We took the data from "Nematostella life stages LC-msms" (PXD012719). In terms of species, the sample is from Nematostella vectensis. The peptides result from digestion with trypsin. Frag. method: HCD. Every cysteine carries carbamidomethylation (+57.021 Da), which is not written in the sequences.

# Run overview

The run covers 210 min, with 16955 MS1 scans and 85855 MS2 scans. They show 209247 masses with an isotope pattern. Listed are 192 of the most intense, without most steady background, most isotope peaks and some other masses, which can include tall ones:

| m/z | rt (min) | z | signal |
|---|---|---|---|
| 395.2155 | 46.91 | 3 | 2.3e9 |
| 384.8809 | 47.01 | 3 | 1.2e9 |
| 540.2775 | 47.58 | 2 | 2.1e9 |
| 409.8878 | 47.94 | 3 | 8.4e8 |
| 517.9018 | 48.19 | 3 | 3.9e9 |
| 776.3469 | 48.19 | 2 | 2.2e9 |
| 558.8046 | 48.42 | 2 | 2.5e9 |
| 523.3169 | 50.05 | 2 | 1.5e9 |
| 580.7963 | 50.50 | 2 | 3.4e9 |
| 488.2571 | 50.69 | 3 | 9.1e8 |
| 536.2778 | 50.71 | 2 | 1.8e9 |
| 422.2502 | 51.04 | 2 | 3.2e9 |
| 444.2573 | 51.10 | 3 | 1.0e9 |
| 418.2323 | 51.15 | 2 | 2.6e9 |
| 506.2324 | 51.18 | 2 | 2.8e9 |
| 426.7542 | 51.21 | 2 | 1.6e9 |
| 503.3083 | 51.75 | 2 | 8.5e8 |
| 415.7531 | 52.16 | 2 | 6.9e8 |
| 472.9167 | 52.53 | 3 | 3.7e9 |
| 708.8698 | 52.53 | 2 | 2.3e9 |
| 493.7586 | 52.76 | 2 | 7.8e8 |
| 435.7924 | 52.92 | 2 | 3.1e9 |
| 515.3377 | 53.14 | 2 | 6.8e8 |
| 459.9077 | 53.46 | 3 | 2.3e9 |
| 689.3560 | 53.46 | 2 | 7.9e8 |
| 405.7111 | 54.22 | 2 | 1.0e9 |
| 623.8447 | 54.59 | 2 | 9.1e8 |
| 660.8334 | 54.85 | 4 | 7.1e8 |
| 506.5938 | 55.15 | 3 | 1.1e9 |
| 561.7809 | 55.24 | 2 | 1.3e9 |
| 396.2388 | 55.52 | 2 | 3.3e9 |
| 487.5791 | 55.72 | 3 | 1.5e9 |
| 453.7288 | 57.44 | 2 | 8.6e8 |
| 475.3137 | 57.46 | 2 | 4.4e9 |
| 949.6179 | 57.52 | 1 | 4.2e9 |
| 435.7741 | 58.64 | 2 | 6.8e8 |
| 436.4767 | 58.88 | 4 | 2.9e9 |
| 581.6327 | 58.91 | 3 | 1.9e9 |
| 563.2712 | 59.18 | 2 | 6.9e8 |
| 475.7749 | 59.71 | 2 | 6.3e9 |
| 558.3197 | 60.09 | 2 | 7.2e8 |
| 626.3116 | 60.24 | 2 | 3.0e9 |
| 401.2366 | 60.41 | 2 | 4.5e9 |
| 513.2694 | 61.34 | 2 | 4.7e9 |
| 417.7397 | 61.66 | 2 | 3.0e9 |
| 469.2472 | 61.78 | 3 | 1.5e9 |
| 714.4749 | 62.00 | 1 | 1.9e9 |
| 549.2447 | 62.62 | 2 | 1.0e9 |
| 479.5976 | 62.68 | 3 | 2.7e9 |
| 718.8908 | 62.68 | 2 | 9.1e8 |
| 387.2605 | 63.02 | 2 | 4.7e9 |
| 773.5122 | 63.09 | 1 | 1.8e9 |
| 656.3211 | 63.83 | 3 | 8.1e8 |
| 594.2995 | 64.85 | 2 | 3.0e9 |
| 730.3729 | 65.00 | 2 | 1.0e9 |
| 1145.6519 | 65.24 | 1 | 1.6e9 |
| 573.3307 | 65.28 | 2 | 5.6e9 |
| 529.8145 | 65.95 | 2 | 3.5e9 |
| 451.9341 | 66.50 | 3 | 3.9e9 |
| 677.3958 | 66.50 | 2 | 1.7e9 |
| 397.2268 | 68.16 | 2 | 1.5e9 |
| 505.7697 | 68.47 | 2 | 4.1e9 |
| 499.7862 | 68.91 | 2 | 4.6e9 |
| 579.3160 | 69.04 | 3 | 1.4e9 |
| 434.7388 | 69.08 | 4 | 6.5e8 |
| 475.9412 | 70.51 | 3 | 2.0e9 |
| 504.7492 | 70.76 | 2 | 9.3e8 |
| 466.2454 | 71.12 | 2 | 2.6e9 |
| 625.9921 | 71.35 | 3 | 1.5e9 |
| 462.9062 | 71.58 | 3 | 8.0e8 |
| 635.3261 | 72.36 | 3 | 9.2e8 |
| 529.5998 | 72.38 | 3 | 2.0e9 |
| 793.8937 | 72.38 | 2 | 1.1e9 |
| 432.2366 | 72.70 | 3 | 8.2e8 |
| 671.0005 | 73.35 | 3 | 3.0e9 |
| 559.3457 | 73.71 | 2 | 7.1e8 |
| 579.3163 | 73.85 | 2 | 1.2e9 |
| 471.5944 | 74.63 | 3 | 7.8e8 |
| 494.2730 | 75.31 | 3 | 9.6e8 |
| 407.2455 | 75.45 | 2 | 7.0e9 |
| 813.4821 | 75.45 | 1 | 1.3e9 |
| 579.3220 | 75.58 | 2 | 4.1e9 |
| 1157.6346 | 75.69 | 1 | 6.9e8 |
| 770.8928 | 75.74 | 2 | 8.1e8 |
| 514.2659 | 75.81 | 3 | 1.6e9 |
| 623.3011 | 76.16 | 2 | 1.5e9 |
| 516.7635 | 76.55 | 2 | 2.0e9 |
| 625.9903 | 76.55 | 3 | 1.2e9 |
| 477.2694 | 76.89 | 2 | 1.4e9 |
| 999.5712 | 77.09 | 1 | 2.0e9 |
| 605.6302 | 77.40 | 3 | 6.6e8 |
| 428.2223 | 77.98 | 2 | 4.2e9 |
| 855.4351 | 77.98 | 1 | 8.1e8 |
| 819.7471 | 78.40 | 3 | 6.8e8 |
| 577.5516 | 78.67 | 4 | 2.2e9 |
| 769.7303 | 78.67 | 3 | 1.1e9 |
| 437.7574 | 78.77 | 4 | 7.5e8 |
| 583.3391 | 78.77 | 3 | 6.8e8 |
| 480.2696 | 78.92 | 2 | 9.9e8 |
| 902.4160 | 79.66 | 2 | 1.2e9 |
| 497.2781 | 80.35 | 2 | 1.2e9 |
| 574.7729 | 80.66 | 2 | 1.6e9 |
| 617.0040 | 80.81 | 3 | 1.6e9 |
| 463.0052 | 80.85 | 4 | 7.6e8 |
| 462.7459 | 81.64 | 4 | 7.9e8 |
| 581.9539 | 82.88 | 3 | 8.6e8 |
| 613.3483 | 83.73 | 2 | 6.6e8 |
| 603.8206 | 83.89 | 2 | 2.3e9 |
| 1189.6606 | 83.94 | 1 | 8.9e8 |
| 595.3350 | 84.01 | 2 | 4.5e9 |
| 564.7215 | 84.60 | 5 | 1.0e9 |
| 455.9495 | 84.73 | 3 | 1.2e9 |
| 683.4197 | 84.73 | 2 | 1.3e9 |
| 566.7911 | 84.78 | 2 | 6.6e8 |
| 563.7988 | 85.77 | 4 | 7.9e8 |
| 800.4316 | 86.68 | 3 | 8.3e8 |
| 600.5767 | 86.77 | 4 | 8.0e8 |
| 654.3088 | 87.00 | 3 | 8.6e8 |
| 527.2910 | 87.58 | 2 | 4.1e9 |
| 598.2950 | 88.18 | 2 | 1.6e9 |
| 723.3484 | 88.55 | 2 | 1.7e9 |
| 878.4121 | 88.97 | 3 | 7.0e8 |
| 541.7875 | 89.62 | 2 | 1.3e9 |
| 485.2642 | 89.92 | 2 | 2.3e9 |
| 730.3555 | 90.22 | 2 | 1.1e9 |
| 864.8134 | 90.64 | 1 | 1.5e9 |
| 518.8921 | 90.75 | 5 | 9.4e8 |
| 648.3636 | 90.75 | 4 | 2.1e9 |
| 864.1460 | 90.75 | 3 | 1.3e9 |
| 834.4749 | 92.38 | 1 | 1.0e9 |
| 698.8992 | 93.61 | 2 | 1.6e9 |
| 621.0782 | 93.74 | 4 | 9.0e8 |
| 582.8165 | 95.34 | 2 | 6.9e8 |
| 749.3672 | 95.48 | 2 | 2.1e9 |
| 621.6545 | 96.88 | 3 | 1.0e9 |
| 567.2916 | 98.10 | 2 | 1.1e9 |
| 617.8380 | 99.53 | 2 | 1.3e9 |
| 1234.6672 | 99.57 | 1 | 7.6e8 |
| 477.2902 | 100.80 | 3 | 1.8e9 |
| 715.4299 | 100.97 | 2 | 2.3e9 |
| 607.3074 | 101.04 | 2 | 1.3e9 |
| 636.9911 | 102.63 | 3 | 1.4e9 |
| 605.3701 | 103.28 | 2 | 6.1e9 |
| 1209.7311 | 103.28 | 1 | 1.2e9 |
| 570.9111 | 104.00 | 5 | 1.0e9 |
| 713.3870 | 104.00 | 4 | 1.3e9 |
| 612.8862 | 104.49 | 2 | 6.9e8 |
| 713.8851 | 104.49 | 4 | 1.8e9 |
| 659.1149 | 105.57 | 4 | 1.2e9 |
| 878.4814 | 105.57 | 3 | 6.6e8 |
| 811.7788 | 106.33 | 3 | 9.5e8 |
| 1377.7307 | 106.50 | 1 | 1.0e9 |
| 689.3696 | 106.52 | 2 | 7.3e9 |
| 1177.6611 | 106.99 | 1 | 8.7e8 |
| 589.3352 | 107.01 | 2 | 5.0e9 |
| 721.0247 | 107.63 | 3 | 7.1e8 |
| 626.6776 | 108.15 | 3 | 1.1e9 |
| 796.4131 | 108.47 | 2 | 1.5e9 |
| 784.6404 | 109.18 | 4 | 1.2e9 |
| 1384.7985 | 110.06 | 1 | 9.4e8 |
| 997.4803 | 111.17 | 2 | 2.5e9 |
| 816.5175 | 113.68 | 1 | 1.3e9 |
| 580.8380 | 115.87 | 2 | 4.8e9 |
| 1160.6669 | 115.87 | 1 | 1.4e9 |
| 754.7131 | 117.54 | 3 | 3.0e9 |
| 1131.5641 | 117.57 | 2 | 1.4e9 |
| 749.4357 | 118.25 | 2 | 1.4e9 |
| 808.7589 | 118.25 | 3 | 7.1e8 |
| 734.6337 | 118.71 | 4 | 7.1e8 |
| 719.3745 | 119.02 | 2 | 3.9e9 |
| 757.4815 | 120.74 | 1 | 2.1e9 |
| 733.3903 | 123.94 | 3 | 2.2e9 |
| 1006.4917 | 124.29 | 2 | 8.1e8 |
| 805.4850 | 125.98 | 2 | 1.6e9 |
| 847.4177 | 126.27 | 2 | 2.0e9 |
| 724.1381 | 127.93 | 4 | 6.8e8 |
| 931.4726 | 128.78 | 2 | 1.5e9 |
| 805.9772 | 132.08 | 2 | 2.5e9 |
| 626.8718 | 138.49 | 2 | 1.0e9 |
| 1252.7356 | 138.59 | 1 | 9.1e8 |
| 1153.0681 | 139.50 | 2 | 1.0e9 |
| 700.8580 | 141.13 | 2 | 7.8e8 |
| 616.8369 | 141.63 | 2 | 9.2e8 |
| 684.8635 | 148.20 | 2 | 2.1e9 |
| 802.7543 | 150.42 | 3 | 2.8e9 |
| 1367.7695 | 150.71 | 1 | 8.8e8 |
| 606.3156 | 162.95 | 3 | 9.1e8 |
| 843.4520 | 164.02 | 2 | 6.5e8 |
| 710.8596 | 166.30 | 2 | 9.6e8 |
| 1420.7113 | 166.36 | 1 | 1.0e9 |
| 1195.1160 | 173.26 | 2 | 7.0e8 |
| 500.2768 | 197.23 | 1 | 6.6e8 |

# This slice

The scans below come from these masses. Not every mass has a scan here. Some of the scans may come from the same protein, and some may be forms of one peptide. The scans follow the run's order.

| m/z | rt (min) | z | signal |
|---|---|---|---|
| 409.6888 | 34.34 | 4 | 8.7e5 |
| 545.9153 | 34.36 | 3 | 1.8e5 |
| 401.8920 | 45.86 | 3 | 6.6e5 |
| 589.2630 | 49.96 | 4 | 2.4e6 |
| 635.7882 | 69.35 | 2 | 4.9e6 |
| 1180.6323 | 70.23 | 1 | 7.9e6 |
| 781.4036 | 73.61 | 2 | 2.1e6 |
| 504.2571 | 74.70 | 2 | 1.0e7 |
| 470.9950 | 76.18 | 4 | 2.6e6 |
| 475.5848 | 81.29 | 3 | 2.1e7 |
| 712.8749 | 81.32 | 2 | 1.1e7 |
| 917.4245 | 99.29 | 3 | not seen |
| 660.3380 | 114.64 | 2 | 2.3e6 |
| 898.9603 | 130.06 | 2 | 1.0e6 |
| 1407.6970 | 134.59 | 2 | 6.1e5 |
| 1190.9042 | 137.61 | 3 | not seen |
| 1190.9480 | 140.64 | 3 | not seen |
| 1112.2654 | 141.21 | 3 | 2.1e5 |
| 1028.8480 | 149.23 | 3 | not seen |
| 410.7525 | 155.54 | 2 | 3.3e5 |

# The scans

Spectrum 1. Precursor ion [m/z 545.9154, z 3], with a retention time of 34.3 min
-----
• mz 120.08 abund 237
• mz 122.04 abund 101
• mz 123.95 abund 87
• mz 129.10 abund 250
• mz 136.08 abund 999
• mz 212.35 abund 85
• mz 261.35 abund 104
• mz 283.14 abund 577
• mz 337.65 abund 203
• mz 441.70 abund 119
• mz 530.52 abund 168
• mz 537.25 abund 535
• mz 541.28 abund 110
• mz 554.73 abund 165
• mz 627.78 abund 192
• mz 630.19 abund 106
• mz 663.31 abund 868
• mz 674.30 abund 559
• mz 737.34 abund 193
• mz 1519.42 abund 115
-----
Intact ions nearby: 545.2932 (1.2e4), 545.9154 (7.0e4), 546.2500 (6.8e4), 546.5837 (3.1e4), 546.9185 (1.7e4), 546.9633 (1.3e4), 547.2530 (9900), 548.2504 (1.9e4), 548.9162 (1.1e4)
Sequence: YFAKEDAHHTCTR
Est. probability: 90%
Runners-up: none close
Fragment assignments: imm F 120.08, imm Y 136.08, a2 283.14, y5^2+ 337.65, y7^2+ 441.70, y4 537.25, y9-18^2+ 554.73, y10^2+ 627.78, y11^2+ 663.31, y5 674.30

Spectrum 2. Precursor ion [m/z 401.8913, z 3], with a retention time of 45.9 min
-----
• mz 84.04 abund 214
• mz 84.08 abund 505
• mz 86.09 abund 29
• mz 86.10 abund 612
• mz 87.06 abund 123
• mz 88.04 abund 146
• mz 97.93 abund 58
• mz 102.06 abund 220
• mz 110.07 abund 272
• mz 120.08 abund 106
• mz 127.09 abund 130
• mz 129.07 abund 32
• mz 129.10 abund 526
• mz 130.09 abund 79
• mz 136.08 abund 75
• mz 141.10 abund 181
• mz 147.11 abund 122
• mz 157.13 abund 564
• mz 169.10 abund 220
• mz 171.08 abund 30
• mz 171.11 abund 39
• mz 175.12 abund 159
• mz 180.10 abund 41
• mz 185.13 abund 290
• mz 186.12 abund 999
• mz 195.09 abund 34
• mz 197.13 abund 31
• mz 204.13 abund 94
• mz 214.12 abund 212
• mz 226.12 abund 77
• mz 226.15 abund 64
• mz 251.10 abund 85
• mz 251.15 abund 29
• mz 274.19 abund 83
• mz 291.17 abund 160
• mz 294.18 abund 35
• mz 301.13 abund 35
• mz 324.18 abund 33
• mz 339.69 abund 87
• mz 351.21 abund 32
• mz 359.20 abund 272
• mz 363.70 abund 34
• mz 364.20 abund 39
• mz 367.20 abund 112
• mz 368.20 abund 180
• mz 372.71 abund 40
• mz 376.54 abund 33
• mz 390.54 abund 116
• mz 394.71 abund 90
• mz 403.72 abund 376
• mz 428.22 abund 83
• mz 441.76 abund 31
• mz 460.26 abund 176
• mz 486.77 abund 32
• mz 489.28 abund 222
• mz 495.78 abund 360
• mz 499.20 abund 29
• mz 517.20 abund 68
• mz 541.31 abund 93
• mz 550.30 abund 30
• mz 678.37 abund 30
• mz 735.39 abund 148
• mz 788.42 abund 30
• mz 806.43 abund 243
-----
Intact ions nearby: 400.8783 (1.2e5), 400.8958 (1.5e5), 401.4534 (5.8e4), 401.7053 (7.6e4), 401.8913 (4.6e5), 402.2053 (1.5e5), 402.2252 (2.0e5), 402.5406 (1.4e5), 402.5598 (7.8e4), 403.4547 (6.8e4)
Sequence: NVALAGHLHSGK
Est. probability: 99%
Runners-up: none close
Fragment assignments: imm K-17 84.08, imm L/I 86.10, a1 87.06, imm H 110.07, AG internal 129.07, y1-18 129.10, y1-17 130.09, y1 147.11, AL-28 internal 157.13, VA internal 171.11, AL internal 185.13, a2 186.12, GH internal 195.09, y2 204.13, b2 214.12, HL internal 251.15, y3 291.17, y6^2+ 339.69, y7^2+ 368.20, y8-18^2+ 394.71, y8^2+ 403.72, y4 428.22, y9^2+ 460.26, y10-18^2+ 486.77, y10^2+ 495.78, y5 541.31, y6 678.37, y7 735.39, y8-18 788.42, y8 806.43

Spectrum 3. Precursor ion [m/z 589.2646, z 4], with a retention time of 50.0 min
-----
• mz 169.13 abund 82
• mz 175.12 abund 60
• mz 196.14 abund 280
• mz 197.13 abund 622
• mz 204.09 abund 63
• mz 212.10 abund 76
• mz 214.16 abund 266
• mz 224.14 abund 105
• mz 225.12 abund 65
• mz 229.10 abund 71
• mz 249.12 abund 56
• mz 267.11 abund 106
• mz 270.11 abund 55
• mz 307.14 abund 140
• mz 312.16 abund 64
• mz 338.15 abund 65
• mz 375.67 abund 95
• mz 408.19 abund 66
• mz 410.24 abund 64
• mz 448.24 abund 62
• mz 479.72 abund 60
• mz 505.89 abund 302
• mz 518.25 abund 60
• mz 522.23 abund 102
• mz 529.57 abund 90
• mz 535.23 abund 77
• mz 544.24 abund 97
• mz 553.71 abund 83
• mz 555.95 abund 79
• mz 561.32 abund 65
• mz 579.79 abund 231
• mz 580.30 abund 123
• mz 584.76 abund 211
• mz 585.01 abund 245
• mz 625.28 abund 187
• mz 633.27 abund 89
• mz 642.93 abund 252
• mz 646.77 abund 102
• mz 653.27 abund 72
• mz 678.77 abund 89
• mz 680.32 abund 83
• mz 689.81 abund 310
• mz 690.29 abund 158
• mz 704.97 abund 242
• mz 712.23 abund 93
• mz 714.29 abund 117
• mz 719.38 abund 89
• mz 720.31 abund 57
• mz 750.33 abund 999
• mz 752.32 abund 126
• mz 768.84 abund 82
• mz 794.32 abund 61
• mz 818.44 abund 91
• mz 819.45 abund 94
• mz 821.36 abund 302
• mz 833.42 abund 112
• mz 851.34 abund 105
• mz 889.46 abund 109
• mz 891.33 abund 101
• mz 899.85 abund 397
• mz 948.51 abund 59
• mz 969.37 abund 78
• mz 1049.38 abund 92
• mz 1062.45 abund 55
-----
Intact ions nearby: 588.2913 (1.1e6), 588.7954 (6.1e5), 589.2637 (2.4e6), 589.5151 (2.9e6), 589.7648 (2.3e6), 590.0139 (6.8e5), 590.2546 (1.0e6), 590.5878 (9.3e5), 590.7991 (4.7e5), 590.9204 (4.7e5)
Sequence: [Gln->pyro-Glu]-QISVKPNCANGDEHAPMNTCK
Est. probability: 99%
Runners-up: none close
Fragment assignments: a2 197.13, PN internal 212.10, b2 225.12, EH internal 267.11, y2 307.14, b3 312.16, EHA internal 338.15, y6^2+ 375.67, y3 408.19, y8^2+ 479.72, y4 522.23, y9-18^2+ 535.23, y9^2+ 544.24, precursor-18^4+ 584.76, precursor-17^4+ 585.01, b12-18^2+ 625.28, y5 653.27, y12-17^2+ 678.77, b13-18^2+ 689.81, b13-17^2+ 690.29, y13-17^2+ 714.29, y6 750.33, y7 821.36, y16-17^2+ 899.85

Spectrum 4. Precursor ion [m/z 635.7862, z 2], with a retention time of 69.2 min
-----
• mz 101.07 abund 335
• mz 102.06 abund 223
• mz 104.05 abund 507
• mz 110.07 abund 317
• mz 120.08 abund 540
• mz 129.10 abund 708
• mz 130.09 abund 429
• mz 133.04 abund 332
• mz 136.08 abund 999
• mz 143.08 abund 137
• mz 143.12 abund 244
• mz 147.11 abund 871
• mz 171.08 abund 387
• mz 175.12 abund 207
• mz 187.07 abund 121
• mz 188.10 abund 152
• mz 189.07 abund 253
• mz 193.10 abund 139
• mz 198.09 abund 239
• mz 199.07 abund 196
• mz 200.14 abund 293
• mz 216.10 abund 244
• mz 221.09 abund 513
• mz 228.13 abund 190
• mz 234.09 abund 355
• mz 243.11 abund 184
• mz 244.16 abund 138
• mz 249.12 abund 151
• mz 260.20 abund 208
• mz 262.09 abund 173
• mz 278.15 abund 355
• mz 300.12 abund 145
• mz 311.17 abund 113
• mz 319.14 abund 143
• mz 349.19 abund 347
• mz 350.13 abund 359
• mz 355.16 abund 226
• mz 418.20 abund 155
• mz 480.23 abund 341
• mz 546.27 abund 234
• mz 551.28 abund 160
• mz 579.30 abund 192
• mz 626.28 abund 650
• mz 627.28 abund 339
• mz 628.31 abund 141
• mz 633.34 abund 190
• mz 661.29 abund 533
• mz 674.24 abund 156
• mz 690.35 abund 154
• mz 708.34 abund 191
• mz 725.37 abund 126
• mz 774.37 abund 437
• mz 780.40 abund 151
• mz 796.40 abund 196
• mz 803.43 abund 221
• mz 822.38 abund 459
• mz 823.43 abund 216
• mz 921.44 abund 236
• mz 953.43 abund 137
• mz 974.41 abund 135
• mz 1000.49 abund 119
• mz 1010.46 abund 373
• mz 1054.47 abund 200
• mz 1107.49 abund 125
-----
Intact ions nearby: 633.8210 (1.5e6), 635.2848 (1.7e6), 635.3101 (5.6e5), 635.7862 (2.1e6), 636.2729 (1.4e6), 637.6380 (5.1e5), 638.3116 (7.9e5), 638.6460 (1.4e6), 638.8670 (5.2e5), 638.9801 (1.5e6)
Sequence: QSTMNEVMAMK with an M+1 precursor
Est. probability: 99%
Runners-up: none close
Fragment assignments: a1 101.07, imm E 102.06, imm M 104.05, y1-18 129.10, y1-17 130.09, y1 147.11, a2 188.10, b2-18 198.09, b2-17 199.07, b2 216.10, y2 278.15, b3-17 300.12, y3 349.19, y4 480.23, y5 579.30, precursor-18^2+ 626.28, b6-17 674.24, y6 708.34, y7 822.38, y8 953.43, b9-18 974.41, y9 1054.47

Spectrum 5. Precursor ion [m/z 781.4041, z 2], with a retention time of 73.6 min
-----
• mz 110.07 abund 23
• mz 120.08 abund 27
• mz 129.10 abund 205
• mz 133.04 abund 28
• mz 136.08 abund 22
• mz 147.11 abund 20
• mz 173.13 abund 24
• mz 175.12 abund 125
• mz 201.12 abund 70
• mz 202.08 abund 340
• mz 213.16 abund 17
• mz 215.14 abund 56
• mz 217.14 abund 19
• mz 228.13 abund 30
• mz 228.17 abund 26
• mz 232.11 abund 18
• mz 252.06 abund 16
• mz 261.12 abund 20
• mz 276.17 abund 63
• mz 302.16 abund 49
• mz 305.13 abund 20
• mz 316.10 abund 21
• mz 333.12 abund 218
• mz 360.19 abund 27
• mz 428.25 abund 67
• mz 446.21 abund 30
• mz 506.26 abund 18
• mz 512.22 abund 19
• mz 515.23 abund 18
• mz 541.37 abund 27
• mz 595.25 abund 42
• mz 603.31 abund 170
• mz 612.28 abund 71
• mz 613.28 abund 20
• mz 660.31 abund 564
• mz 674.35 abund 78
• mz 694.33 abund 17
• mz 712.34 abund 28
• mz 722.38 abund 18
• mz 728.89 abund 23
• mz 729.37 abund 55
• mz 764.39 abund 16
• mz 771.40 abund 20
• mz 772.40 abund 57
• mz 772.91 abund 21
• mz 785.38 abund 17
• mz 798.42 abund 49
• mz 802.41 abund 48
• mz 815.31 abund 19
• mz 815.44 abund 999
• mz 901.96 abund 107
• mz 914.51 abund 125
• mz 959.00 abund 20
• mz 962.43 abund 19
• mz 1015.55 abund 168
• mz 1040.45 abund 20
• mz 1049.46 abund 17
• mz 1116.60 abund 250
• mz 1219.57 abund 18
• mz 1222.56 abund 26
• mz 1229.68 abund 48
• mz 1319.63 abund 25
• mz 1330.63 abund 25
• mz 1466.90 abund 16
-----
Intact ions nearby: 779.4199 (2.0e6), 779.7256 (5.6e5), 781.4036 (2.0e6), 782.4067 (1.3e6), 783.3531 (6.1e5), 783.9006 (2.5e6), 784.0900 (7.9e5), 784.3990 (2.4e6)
Sequence: SNMLTTVPTNSQLR
Est. probability: 99%
Runners-up: none close
Fragment assignments: TV-28 internal 173.13, y1 175.12, TV internal 201.12, b2 202.08, LT internal 215.14, a3 305.13, b3-17 316.10, b3 333.12, b4 446.21, y13-18^2+ 728.89, precursor-18^2+ 772.40, y7-17 798.42, y7 815.44, y8 914.51, y9 1015.55, y10 1116.60, y11 1229.68

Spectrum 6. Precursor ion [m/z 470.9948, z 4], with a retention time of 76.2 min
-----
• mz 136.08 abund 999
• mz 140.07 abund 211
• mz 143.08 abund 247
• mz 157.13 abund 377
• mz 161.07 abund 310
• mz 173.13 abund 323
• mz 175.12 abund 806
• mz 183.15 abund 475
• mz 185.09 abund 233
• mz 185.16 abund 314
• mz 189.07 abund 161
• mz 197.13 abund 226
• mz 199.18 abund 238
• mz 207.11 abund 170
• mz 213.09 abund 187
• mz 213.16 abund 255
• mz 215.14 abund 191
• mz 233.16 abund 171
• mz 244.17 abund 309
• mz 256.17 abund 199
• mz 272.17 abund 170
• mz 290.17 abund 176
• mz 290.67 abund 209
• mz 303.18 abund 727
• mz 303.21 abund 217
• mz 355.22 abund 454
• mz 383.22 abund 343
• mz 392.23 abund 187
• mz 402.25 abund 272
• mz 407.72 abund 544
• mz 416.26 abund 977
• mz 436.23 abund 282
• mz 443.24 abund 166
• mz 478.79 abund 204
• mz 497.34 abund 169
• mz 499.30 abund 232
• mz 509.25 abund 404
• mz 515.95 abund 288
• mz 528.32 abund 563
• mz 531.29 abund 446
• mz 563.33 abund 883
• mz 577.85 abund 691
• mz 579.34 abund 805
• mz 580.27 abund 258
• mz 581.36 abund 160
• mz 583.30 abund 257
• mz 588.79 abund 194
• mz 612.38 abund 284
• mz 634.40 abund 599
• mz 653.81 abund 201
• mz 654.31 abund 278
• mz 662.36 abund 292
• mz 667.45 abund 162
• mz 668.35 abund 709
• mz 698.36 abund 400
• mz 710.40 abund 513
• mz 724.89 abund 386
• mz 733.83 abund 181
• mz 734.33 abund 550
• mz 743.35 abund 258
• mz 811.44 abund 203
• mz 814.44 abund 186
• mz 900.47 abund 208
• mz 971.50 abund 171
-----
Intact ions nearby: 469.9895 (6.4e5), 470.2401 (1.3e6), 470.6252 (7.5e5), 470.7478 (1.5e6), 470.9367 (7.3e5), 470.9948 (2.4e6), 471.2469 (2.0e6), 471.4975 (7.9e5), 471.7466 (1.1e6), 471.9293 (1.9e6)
Sequence: GMFPLGLGHATHYVQPR
Est. probability: 99%
Runners-up: none close
Fragment assignments: imm Y 136.08, a2 161.07, y1 175.12, b2 189.07, y2 272.17, y4 499.30, y14^3+ 515.95, y10^2+ 583.30, y5 662.36, y12^2+ 668.35, y13^2+ 724.89, y7 900.47, y8 971.50

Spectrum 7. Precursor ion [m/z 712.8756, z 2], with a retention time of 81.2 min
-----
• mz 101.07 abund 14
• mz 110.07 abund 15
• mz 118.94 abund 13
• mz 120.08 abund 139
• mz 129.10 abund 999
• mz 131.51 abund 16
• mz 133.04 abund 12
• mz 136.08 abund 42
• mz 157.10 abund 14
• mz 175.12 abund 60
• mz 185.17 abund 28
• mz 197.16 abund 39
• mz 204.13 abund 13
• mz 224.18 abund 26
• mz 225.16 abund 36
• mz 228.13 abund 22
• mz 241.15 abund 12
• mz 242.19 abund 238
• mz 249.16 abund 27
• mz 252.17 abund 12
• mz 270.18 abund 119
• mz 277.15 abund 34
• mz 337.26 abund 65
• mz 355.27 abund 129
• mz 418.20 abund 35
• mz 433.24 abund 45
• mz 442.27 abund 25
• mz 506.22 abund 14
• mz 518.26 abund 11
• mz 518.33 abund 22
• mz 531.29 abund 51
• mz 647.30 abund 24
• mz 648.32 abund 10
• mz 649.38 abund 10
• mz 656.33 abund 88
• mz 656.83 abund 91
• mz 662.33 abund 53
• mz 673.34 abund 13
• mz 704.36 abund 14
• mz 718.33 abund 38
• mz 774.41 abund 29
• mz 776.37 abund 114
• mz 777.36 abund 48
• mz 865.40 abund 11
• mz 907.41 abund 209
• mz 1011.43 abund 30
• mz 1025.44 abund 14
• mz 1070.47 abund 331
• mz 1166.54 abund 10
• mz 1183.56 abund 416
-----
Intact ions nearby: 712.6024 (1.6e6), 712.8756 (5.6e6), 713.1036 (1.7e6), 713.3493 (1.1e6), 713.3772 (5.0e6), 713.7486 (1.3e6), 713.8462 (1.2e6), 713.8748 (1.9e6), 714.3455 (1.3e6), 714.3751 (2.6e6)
Sequence: LKLYMNMLNER
Est. probability: 99%
Runners-up: none close
Fragment assignments: imm Y 136.08, y1 175.12, b2-18 224.18, b2-17 225.16, LN internal 228.13, b2 242.19, LY-28 internal 249.16, LY internal 277.15, b3-18 337.26, b3 355.27, y3 418.20, b4 518.33, y4 531.29, b5 649.38, y10^2+ 656.33, y10^2+ isotope 656.83, y5 662.33, precursor-17^2+ 704.36, y6 776.37, y7 907.41, y8 1070.47, y9-17 1166.54, y9 1183.56

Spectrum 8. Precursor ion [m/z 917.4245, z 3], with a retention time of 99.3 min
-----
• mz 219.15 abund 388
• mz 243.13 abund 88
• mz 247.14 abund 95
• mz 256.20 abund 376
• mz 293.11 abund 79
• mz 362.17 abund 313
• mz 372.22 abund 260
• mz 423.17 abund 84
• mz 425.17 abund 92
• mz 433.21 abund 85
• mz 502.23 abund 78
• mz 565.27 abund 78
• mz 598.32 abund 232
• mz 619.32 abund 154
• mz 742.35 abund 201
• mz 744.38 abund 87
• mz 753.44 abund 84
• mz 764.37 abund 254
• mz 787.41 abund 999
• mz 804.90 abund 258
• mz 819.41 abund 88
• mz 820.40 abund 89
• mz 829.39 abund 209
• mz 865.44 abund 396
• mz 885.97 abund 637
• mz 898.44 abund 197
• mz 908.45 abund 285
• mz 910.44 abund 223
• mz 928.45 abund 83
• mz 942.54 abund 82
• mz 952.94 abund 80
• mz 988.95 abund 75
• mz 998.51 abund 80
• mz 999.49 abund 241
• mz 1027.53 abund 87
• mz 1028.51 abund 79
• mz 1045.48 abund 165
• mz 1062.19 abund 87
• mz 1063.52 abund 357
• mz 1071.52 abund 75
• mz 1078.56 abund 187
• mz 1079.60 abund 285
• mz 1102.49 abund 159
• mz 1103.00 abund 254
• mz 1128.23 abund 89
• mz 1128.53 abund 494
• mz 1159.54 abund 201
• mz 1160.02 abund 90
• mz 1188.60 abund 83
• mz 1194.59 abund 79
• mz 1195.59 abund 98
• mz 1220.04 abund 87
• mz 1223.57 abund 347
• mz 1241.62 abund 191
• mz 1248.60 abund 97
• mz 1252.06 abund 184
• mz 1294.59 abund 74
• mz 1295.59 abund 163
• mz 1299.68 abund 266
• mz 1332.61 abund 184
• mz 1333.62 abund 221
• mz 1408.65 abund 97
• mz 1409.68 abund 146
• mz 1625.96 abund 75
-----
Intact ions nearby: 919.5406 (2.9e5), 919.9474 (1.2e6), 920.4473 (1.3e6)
Sequence: FVDAINNAFWEDMDRHPAVDTASK with an M+1 precursor
Est. probability: 75%
Runners-up: FVDAIN[Deamidated]NAFWEDMDRHPAVDTASK [10%]
Fragment assignments (top candidate): a2 219.15, b2 247.14, b3 362.17, b4 433.21, y9-17 908.45, y16^2+ 952.94, y18^2+ 1045.48, y19^2+ 1102.49, y19^2+ isotope 1103.00, y22^2+ 1252.06

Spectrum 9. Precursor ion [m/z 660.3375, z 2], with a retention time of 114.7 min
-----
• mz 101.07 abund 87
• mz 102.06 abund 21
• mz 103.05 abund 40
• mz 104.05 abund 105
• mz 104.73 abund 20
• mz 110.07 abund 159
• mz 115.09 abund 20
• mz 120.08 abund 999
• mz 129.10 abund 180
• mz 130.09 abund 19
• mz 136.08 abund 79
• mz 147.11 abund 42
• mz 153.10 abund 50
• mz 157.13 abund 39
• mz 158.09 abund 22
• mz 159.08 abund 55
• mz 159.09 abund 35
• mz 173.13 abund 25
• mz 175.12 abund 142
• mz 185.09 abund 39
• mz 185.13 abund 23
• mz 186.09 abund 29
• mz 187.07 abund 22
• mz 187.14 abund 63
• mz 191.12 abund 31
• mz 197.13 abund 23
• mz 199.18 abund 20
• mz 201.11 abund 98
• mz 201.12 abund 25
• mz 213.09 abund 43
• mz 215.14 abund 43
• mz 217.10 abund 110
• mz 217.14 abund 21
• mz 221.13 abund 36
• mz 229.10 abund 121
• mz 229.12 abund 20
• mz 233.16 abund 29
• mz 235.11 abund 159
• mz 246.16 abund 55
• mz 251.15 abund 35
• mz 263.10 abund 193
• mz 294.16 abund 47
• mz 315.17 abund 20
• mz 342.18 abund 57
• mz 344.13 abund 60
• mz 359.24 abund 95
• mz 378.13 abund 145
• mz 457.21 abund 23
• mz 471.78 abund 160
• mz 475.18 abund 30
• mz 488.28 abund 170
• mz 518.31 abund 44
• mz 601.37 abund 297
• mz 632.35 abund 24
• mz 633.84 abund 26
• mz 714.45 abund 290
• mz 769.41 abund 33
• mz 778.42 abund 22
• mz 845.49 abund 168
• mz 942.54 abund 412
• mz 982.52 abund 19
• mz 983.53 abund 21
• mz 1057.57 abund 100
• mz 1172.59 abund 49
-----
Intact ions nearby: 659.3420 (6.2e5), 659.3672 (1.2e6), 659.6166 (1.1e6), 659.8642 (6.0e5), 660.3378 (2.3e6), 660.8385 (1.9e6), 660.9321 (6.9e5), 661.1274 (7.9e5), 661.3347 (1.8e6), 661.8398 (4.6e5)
Sequence: FDDPMLLELAR
Est. probability: 99%
Runners-up: none close
Fragment assignments: imm E 102.06, imm M 104.05, imm F 120.08, LA-28 internal 157.13, y1-17 158.09, y1 175.12, DP-28 internal 185.09, LA internal 185.13, PM-28 internal 201.11, DP internal 213.09, PM internal 229.10, a2 235.11, y2 246.16, b2 263.10, PML internal 342.18, DPM internal 344.13, y3 359.24, b3 378.13, DPML internal 457.21, y8^2+ 471.78, b4 475.18, y4 488.28, y5 601.37, y6 714.45, y7 845.49, y8 942.54, y9 1057.57, y10 1172.59

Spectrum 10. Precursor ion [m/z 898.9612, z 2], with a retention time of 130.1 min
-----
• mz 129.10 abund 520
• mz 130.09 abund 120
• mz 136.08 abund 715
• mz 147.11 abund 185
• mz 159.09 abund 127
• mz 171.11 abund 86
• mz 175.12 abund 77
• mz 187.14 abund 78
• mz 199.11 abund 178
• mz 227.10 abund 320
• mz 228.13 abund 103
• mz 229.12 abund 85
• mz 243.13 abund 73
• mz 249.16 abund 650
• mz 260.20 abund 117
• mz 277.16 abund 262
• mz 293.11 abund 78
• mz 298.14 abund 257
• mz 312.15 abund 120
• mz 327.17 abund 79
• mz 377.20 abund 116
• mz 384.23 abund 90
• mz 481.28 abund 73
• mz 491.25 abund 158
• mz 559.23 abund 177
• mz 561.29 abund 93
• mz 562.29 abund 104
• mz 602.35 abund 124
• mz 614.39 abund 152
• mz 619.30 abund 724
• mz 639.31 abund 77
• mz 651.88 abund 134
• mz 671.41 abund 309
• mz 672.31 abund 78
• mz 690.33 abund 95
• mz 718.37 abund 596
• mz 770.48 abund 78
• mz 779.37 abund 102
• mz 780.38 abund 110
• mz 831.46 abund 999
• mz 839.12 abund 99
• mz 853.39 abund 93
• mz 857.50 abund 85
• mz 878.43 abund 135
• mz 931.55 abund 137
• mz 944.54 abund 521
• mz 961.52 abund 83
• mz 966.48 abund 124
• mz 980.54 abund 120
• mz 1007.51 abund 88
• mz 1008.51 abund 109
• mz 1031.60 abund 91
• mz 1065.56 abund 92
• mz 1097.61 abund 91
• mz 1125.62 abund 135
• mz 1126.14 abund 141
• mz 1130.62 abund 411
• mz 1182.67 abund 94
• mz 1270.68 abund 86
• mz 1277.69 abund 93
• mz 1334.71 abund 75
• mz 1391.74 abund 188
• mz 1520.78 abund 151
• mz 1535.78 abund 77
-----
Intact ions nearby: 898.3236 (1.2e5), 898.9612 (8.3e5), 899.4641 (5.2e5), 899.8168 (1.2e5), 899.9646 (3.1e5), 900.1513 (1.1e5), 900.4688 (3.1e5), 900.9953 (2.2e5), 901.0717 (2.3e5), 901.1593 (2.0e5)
Sequence: LYEGGFWLIVGANTEK
Est. probability: 99%
Runners-up: none close
Fragment assignments: y1-18 129.10, y1-17 130.09, imm Y 136.08, y1 147.11, imm W 159.09, VGA internal 228.13, a2 249.16, b2 277.16, YE internal 293.11, y3 377.20, y4 491.25, y5 562.29, y6 619.30, y7 718.37, y8 831.46, b7 853.39, y9 944.54, b8 966.48, y10 1130.62, y11 1277.69, y12 1334.71, y13 1391.74, y14 1520.78

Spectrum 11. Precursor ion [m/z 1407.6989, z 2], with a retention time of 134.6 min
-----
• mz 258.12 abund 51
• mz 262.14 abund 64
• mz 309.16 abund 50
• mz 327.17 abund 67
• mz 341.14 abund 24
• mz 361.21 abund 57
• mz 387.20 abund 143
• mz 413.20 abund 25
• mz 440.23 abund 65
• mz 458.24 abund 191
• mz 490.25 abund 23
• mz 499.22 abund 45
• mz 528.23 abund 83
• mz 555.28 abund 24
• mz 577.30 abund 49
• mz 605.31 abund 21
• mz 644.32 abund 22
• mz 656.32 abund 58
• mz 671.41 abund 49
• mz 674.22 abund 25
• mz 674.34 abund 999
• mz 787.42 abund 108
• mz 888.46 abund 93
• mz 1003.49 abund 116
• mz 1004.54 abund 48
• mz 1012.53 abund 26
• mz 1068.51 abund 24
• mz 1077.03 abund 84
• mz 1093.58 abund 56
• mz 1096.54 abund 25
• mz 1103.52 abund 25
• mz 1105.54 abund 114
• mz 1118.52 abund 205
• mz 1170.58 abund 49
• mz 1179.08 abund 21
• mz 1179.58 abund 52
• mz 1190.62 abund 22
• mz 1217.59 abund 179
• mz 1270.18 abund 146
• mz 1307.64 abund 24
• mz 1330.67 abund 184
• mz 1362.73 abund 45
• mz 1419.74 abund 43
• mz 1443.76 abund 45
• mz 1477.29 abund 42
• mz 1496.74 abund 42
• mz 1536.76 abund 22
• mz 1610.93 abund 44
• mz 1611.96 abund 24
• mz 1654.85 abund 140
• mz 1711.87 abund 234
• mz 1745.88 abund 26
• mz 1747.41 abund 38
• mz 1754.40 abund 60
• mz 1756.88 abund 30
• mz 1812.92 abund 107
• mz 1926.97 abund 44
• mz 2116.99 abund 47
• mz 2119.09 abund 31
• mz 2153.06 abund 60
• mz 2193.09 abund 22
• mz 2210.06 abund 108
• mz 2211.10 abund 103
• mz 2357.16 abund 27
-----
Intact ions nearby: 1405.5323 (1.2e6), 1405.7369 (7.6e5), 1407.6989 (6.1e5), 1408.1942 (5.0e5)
Sequence: SIWAFGPENTGPNILVDDTLPSEVDK
Est. probability: 99%
Runners-up: none close
Fragment assignments: WA internal 258.12, y2 262.14, PEN internal 341.14, y3 361.21, b3 387.20, PSEV internal 413.20, b4-18 440.23, b4 458.24, y4 490.25, PENTG internal 499.22, PSEVD internal 528.23, b5 605.31, b6-18 644.32, y6-18 656.32, y6 674.34, y7 787.42, y8 888.46, y9 1003.49, y20-17^2+ 1068.51, y20^2+ 1077.03, y21-18^2+ 1096.54, b10 1103.52, y21^2+ 1105.54, y10 1118.52, y22-17^2+ 1170.58, y22^2+ 1179.08, y22^2+ isotope 1179.58, y11 1217.59, y24^2+ 1307.64, y12 1330.67, y13 1443.76, y15 1654.85, y16 1711.87, y17 1812.92, y18 1926.97, y20 2153.06, y21 2210.06, y22 2357.16

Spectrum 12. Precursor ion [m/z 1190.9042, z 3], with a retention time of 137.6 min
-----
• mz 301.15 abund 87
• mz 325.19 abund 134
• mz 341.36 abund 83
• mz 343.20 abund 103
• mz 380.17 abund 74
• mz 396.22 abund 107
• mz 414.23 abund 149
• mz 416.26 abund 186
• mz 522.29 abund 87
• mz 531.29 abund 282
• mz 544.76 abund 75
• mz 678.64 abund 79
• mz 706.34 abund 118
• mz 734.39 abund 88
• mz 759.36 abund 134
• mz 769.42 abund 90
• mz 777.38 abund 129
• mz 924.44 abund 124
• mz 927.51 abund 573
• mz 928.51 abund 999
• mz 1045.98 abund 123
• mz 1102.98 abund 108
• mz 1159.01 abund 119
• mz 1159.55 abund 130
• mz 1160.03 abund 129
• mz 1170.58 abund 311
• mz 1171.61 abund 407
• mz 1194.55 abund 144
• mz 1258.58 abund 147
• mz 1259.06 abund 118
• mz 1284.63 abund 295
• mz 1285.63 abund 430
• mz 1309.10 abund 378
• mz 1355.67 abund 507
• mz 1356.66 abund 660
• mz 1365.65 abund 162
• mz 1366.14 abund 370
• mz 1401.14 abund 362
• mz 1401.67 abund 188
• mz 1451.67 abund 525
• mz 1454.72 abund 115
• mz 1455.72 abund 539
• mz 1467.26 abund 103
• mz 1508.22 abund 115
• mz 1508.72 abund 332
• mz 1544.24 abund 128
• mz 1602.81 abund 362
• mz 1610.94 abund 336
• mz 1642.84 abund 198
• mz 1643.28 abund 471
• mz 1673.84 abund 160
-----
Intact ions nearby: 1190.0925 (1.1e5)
Sequence: no confident match

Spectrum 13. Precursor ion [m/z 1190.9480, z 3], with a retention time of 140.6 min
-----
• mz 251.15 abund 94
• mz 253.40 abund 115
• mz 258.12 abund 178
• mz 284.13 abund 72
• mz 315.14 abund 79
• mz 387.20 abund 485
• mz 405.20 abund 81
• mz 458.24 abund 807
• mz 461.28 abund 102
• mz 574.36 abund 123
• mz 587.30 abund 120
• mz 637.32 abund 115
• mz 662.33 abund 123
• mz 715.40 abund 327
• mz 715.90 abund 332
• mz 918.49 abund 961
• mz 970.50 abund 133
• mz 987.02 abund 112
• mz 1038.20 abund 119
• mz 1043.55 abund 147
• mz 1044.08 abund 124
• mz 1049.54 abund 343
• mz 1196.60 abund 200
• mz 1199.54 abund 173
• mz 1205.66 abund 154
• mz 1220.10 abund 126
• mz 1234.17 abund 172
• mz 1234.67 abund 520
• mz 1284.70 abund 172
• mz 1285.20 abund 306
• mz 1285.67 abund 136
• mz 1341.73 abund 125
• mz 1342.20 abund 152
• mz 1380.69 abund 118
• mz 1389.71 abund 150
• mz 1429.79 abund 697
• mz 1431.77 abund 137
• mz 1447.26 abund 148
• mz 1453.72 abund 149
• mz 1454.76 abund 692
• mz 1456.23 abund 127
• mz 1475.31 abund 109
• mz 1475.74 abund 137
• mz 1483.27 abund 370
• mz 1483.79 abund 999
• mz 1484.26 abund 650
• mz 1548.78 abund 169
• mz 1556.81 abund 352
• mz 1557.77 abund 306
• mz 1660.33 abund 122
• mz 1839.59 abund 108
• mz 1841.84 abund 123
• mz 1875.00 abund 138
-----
Sequence: SIWAFGPENTGPNILVDDTLPSEVDKSLLNTVK with an M+1 precursor
Est. probability: 90%
Runners-up: none close
Fragment assignments: b3 387.20, b4 458.24, y4 461.28, y5 574.36, b5-18 587.30, b6 662.33, y13^2+ 715.40, y13^2+ isotope 715.90, y18^2+ 987.02, y19^2+ 1043.55, y22^2+ 1205.66, y23^2+ 1234.17, y23^2+ isotope 1234.67, y24^2+ 1284.70, y24^2+ isotope 1285.20, y25^2+ 1341.73, y13 1429.79, y27^2+ 1454.76, y28^2+ 1483.27, y29^2+ 1556.81

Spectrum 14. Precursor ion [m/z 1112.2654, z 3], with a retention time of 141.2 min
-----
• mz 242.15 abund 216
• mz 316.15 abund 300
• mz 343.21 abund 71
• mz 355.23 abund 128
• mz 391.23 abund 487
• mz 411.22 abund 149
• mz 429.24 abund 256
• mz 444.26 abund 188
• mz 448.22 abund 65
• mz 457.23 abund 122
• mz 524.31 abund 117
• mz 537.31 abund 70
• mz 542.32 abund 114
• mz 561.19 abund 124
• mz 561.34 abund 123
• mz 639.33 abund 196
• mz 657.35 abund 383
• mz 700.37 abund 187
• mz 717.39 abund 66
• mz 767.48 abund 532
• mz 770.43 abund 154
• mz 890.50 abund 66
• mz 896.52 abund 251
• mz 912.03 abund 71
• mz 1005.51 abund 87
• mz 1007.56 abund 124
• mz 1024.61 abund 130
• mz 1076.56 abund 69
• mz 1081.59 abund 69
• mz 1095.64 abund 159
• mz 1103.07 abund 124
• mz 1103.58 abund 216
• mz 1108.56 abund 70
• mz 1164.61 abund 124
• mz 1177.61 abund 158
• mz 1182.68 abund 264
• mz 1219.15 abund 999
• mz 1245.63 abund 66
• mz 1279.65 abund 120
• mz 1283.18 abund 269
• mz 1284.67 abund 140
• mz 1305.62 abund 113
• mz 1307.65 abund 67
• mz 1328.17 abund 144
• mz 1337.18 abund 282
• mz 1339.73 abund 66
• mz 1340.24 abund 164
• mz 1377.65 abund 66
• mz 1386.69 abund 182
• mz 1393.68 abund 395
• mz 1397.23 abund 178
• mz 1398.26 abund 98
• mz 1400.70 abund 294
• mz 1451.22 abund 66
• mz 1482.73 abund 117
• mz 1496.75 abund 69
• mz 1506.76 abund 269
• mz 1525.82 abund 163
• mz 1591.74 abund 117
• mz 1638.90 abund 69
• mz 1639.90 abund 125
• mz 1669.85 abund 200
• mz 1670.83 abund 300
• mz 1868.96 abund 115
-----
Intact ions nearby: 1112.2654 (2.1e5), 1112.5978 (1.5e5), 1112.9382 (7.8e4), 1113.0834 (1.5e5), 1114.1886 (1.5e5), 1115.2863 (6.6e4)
Sequence: SIDLLDLKPSTDVDAILDDISAKEPLITPAR
Est. probability: 90%
Runners-up: none close
Fragment assignments: b3 316.15, y3 343.21, b4-18 411.22, b4 429.24, y4 444.26, DLLD internal 457.23, b5-18 524.31, b5 542.32, b6-18 639.33, b6 657.35, y7 767.48, b7 770.43, y8 896.52, y17^2+ 912.03, y9 1024.61, y20^2+ 1076.56, y10 1095.64, y11 1182.68, y23^2+ 1219.15, y24^2+ 1283.18, b24^2+ 1284.67, y25^2+ 1339.73, y25^2+ isotope 1340.24, y26^2+ 1397.23, y14 1525.82, y15 1638.90, y15 isotope 1639.90
Likely also present: QIIAQYLSETADSLEGLPFK/2 at m/z 1112.08, with b2 242.15, b3 355.23, y3 391.23, y5 561.34, b6 717.39, y8 890.50, y11 1177.61, y13 1393.68, y14 1506.76

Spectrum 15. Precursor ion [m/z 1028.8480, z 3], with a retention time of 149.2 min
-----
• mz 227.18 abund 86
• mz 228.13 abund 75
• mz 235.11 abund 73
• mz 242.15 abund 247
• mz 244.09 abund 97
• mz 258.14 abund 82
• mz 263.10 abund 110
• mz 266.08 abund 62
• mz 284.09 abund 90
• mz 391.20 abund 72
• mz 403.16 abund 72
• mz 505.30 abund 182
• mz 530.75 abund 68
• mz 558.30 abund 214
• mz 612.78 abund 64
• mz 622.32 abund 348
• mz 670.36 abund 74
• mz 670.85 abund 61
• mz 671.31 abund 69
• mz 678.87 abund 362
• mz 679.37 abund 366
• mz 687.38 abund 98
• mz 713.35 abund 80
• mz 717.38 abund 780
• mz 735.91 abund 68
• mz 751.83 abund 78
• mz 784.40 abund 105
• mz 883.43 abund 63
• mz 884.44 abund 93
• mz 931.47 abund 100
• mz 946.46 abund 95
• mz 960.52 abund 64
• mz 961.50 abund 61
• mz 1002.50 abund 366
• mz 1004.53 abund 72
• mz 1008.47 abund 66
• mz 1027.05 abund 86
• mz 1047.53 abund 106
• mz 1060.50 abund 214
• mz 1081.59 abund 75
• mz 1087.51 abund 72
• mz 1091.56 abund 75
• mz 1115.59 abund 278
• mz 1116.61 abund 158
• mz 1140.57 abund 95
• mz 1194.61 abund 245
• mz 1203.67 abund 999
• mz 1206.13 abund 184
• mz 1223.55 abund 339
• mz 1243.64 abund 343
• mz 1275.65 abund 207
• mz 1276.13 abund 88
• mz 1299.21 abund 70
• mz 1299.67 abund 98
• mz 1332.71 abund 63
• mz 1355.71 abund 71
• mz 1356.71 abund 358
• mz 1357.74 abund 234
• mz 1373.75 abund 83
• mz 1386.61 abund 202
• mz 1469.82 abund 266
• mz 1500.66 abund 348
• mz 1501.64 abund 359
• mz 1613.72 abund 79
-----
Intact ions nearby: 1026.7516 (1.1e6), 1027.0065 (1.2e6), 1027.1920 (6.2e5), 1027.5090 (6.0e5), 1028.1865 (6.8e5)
Sequence: DFASLHLFALQLLIN[Deamidated]YYNNDPDTKEK with an M+1 precursor
Est. probability: 85%
Runners-up: none close
Fragment assignments: LL internal 227.18, a2 235.11, LQ internal 242.15, y2-18 258.14, b2 263.10, b4-18 403.16, y4 505.30, y9^2+ 530.75, b10^2+ 558.30, b11^2+ 622.32, b12-17^2+ 670.36, b6 671.31, b12^2+ 678.87, b12^2+ isotope 679.37, y6 717.38, b7 784.40, b8 931.47, y8 946.46, b9 1002.50, y9 1060.50, b10 1115.59, y10 1223.55, b11 1243.64, y21^2+ 1275.65, b12 1356.71, y11 1386.61, b13 1469.82, y12 1501.64

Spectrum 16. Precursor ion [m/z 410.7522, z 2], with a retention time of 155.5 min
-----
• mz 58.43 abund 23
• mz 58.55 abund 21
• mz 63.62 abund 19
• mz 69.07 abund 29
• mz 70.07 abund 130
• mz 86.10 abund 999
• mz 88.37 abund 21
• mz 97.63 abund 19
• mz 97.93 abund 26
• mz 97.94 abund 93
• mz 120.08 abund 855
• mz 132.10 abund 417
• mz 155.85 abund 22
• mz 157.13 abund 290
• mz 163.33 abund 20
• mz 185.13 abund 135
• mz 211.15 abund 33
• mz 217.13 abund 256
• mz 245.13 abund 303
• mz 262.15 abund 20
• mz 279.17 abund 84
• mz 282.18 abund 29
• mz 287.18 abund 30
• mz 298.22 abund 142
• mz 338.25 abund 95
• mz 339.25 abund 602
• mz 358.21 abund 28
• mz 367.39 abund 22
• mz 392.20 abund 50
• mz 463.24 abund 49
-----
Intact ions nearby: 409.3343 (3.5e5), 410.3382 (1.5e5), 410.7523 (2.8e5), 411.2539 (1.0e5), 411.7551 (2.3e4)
Sequence: AIIPFFI
Est. probability: 75%
Runners-up: AILPFFI [5%]
Fragment assignments (top candidate): imm P 70.07, imm L/I 86.10, imm F 120.08, y1 132.10, a2 157.13, b2 185.13, IP internal 211.15, PF-28 internal 217.13, PF internal 245.13, y2 279.17, b3 298.22, IPF internal 358.21, PFF internal 392.20

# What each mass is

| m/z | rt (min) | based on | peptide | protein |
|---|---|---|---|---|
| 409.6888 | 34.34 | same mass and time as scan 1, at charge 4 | YFAKEDAHHTCTR | Uncharacterized protein (A7SUN8) |
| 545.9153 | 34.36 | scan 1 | YFAKEDAHHTCTR | Uncharacterized protein (A7SUN8) |
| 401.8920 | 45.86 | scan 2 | NVALAGHLHSGK | 116 kDa U5 small nuclear ribonucleoprotein component (A7SGZ8) |
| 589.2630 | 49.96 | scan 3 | [Gln->pyro-Glu]-QISVKPNCANGDEHAPMNTCK | Uncharacterized protein (A7SUN8) |
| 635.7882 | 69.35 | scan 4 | QSTMNEVMAMK with an M+1 precursor | MYND-type domain-containing protein (A7RER7) |
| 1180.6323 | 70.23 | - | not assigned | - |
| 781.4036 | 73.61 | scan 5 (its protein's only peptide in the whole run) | SNMLTTVPTNSQLR | Uncharacterized protein (A7ST00) (rests on one peptide) |
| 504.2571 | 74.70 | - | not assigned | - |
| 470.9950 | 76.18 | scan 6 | GMFPLGLGHATHYVQPR | Ubiquinone biosynthesis monooxygenase COQ6, mitochondrial (A7RWT5) |
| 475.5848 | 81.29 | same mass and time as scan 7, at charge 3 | LKLYMNMLNER | Uncharacterized protein (A7SUN8) |
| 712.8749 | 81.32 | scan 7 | LKLYMNMLNER | Uncharacterized protein (A7SUN8) |
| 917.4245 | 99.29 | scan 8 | FVDAINNAFWEDMDRHPAVDTASK with an M+1 precursor (uncertain) | Ubiquinone biosynthesis monooxygenase COQ6, mitochondrial (A7RWT5), if the peptide is right |
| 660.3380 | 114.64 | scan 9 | FDDPMLLELAR | 116 kDa U5 small nuclear ribonucleoprotein component (A7SGZ8) |
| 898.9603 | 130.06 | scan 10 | LYEGGFWLIVGANTEK | Uncharacterized protein (A7SUN8) |
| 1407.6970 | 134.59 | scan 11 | SIWAFGPENTGPNILVDDTLPSEVDK | 116 kDa U5 small nuclear ribonucleoprotein component (A7SGZ8) |
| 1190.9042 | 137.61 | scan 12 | not assigned | - |
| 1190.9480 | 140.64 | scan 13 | SIWAFGPENTGPNILVDDTLPSEVDKSLLNTVK with an M+1 precursor | 116 kDa U5 small nuclear ribonucleoprotein component (A7SGZ8) |
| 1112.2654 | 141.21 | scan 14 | SIDLLDLKPSTDVDAILDDISAKEPLITPAR | Dynein assembly factor with WD repeat domains 1 (A7SN68) |
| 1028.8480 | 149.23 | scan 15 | DFASLHLFALQLLIN[Deamidated]YYNNDPDTKEK with an M+1 precursor | Uncharacterized protein (A7SUN8) |
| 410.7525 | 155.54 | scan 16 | AIIPFFI (I or L uncertain) | 3-oxo-5-alpha-steroid 4-dehydrogenase C-terminal domain-containing protein (A7T5V1) |

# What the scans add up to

- Scans 1, 3, 7, 10 and 15: 5 peptides of Uncharacterized protein (NEMVEDRAFT_v1g247512, A7SUN8). These scans cover residues 238-263, 267-277, 319-355 and 386-398 of its 450 residues.
- Scans 2, 9, 11 and 13: 4 peptides of 116 kDa U5 small nuclear ribonucleoprotein component (NEMVEDRAFT_v1g189775, A7SGZ8). These scans cover residues 132-143, 734-766 and 956-966 of its 975 residues.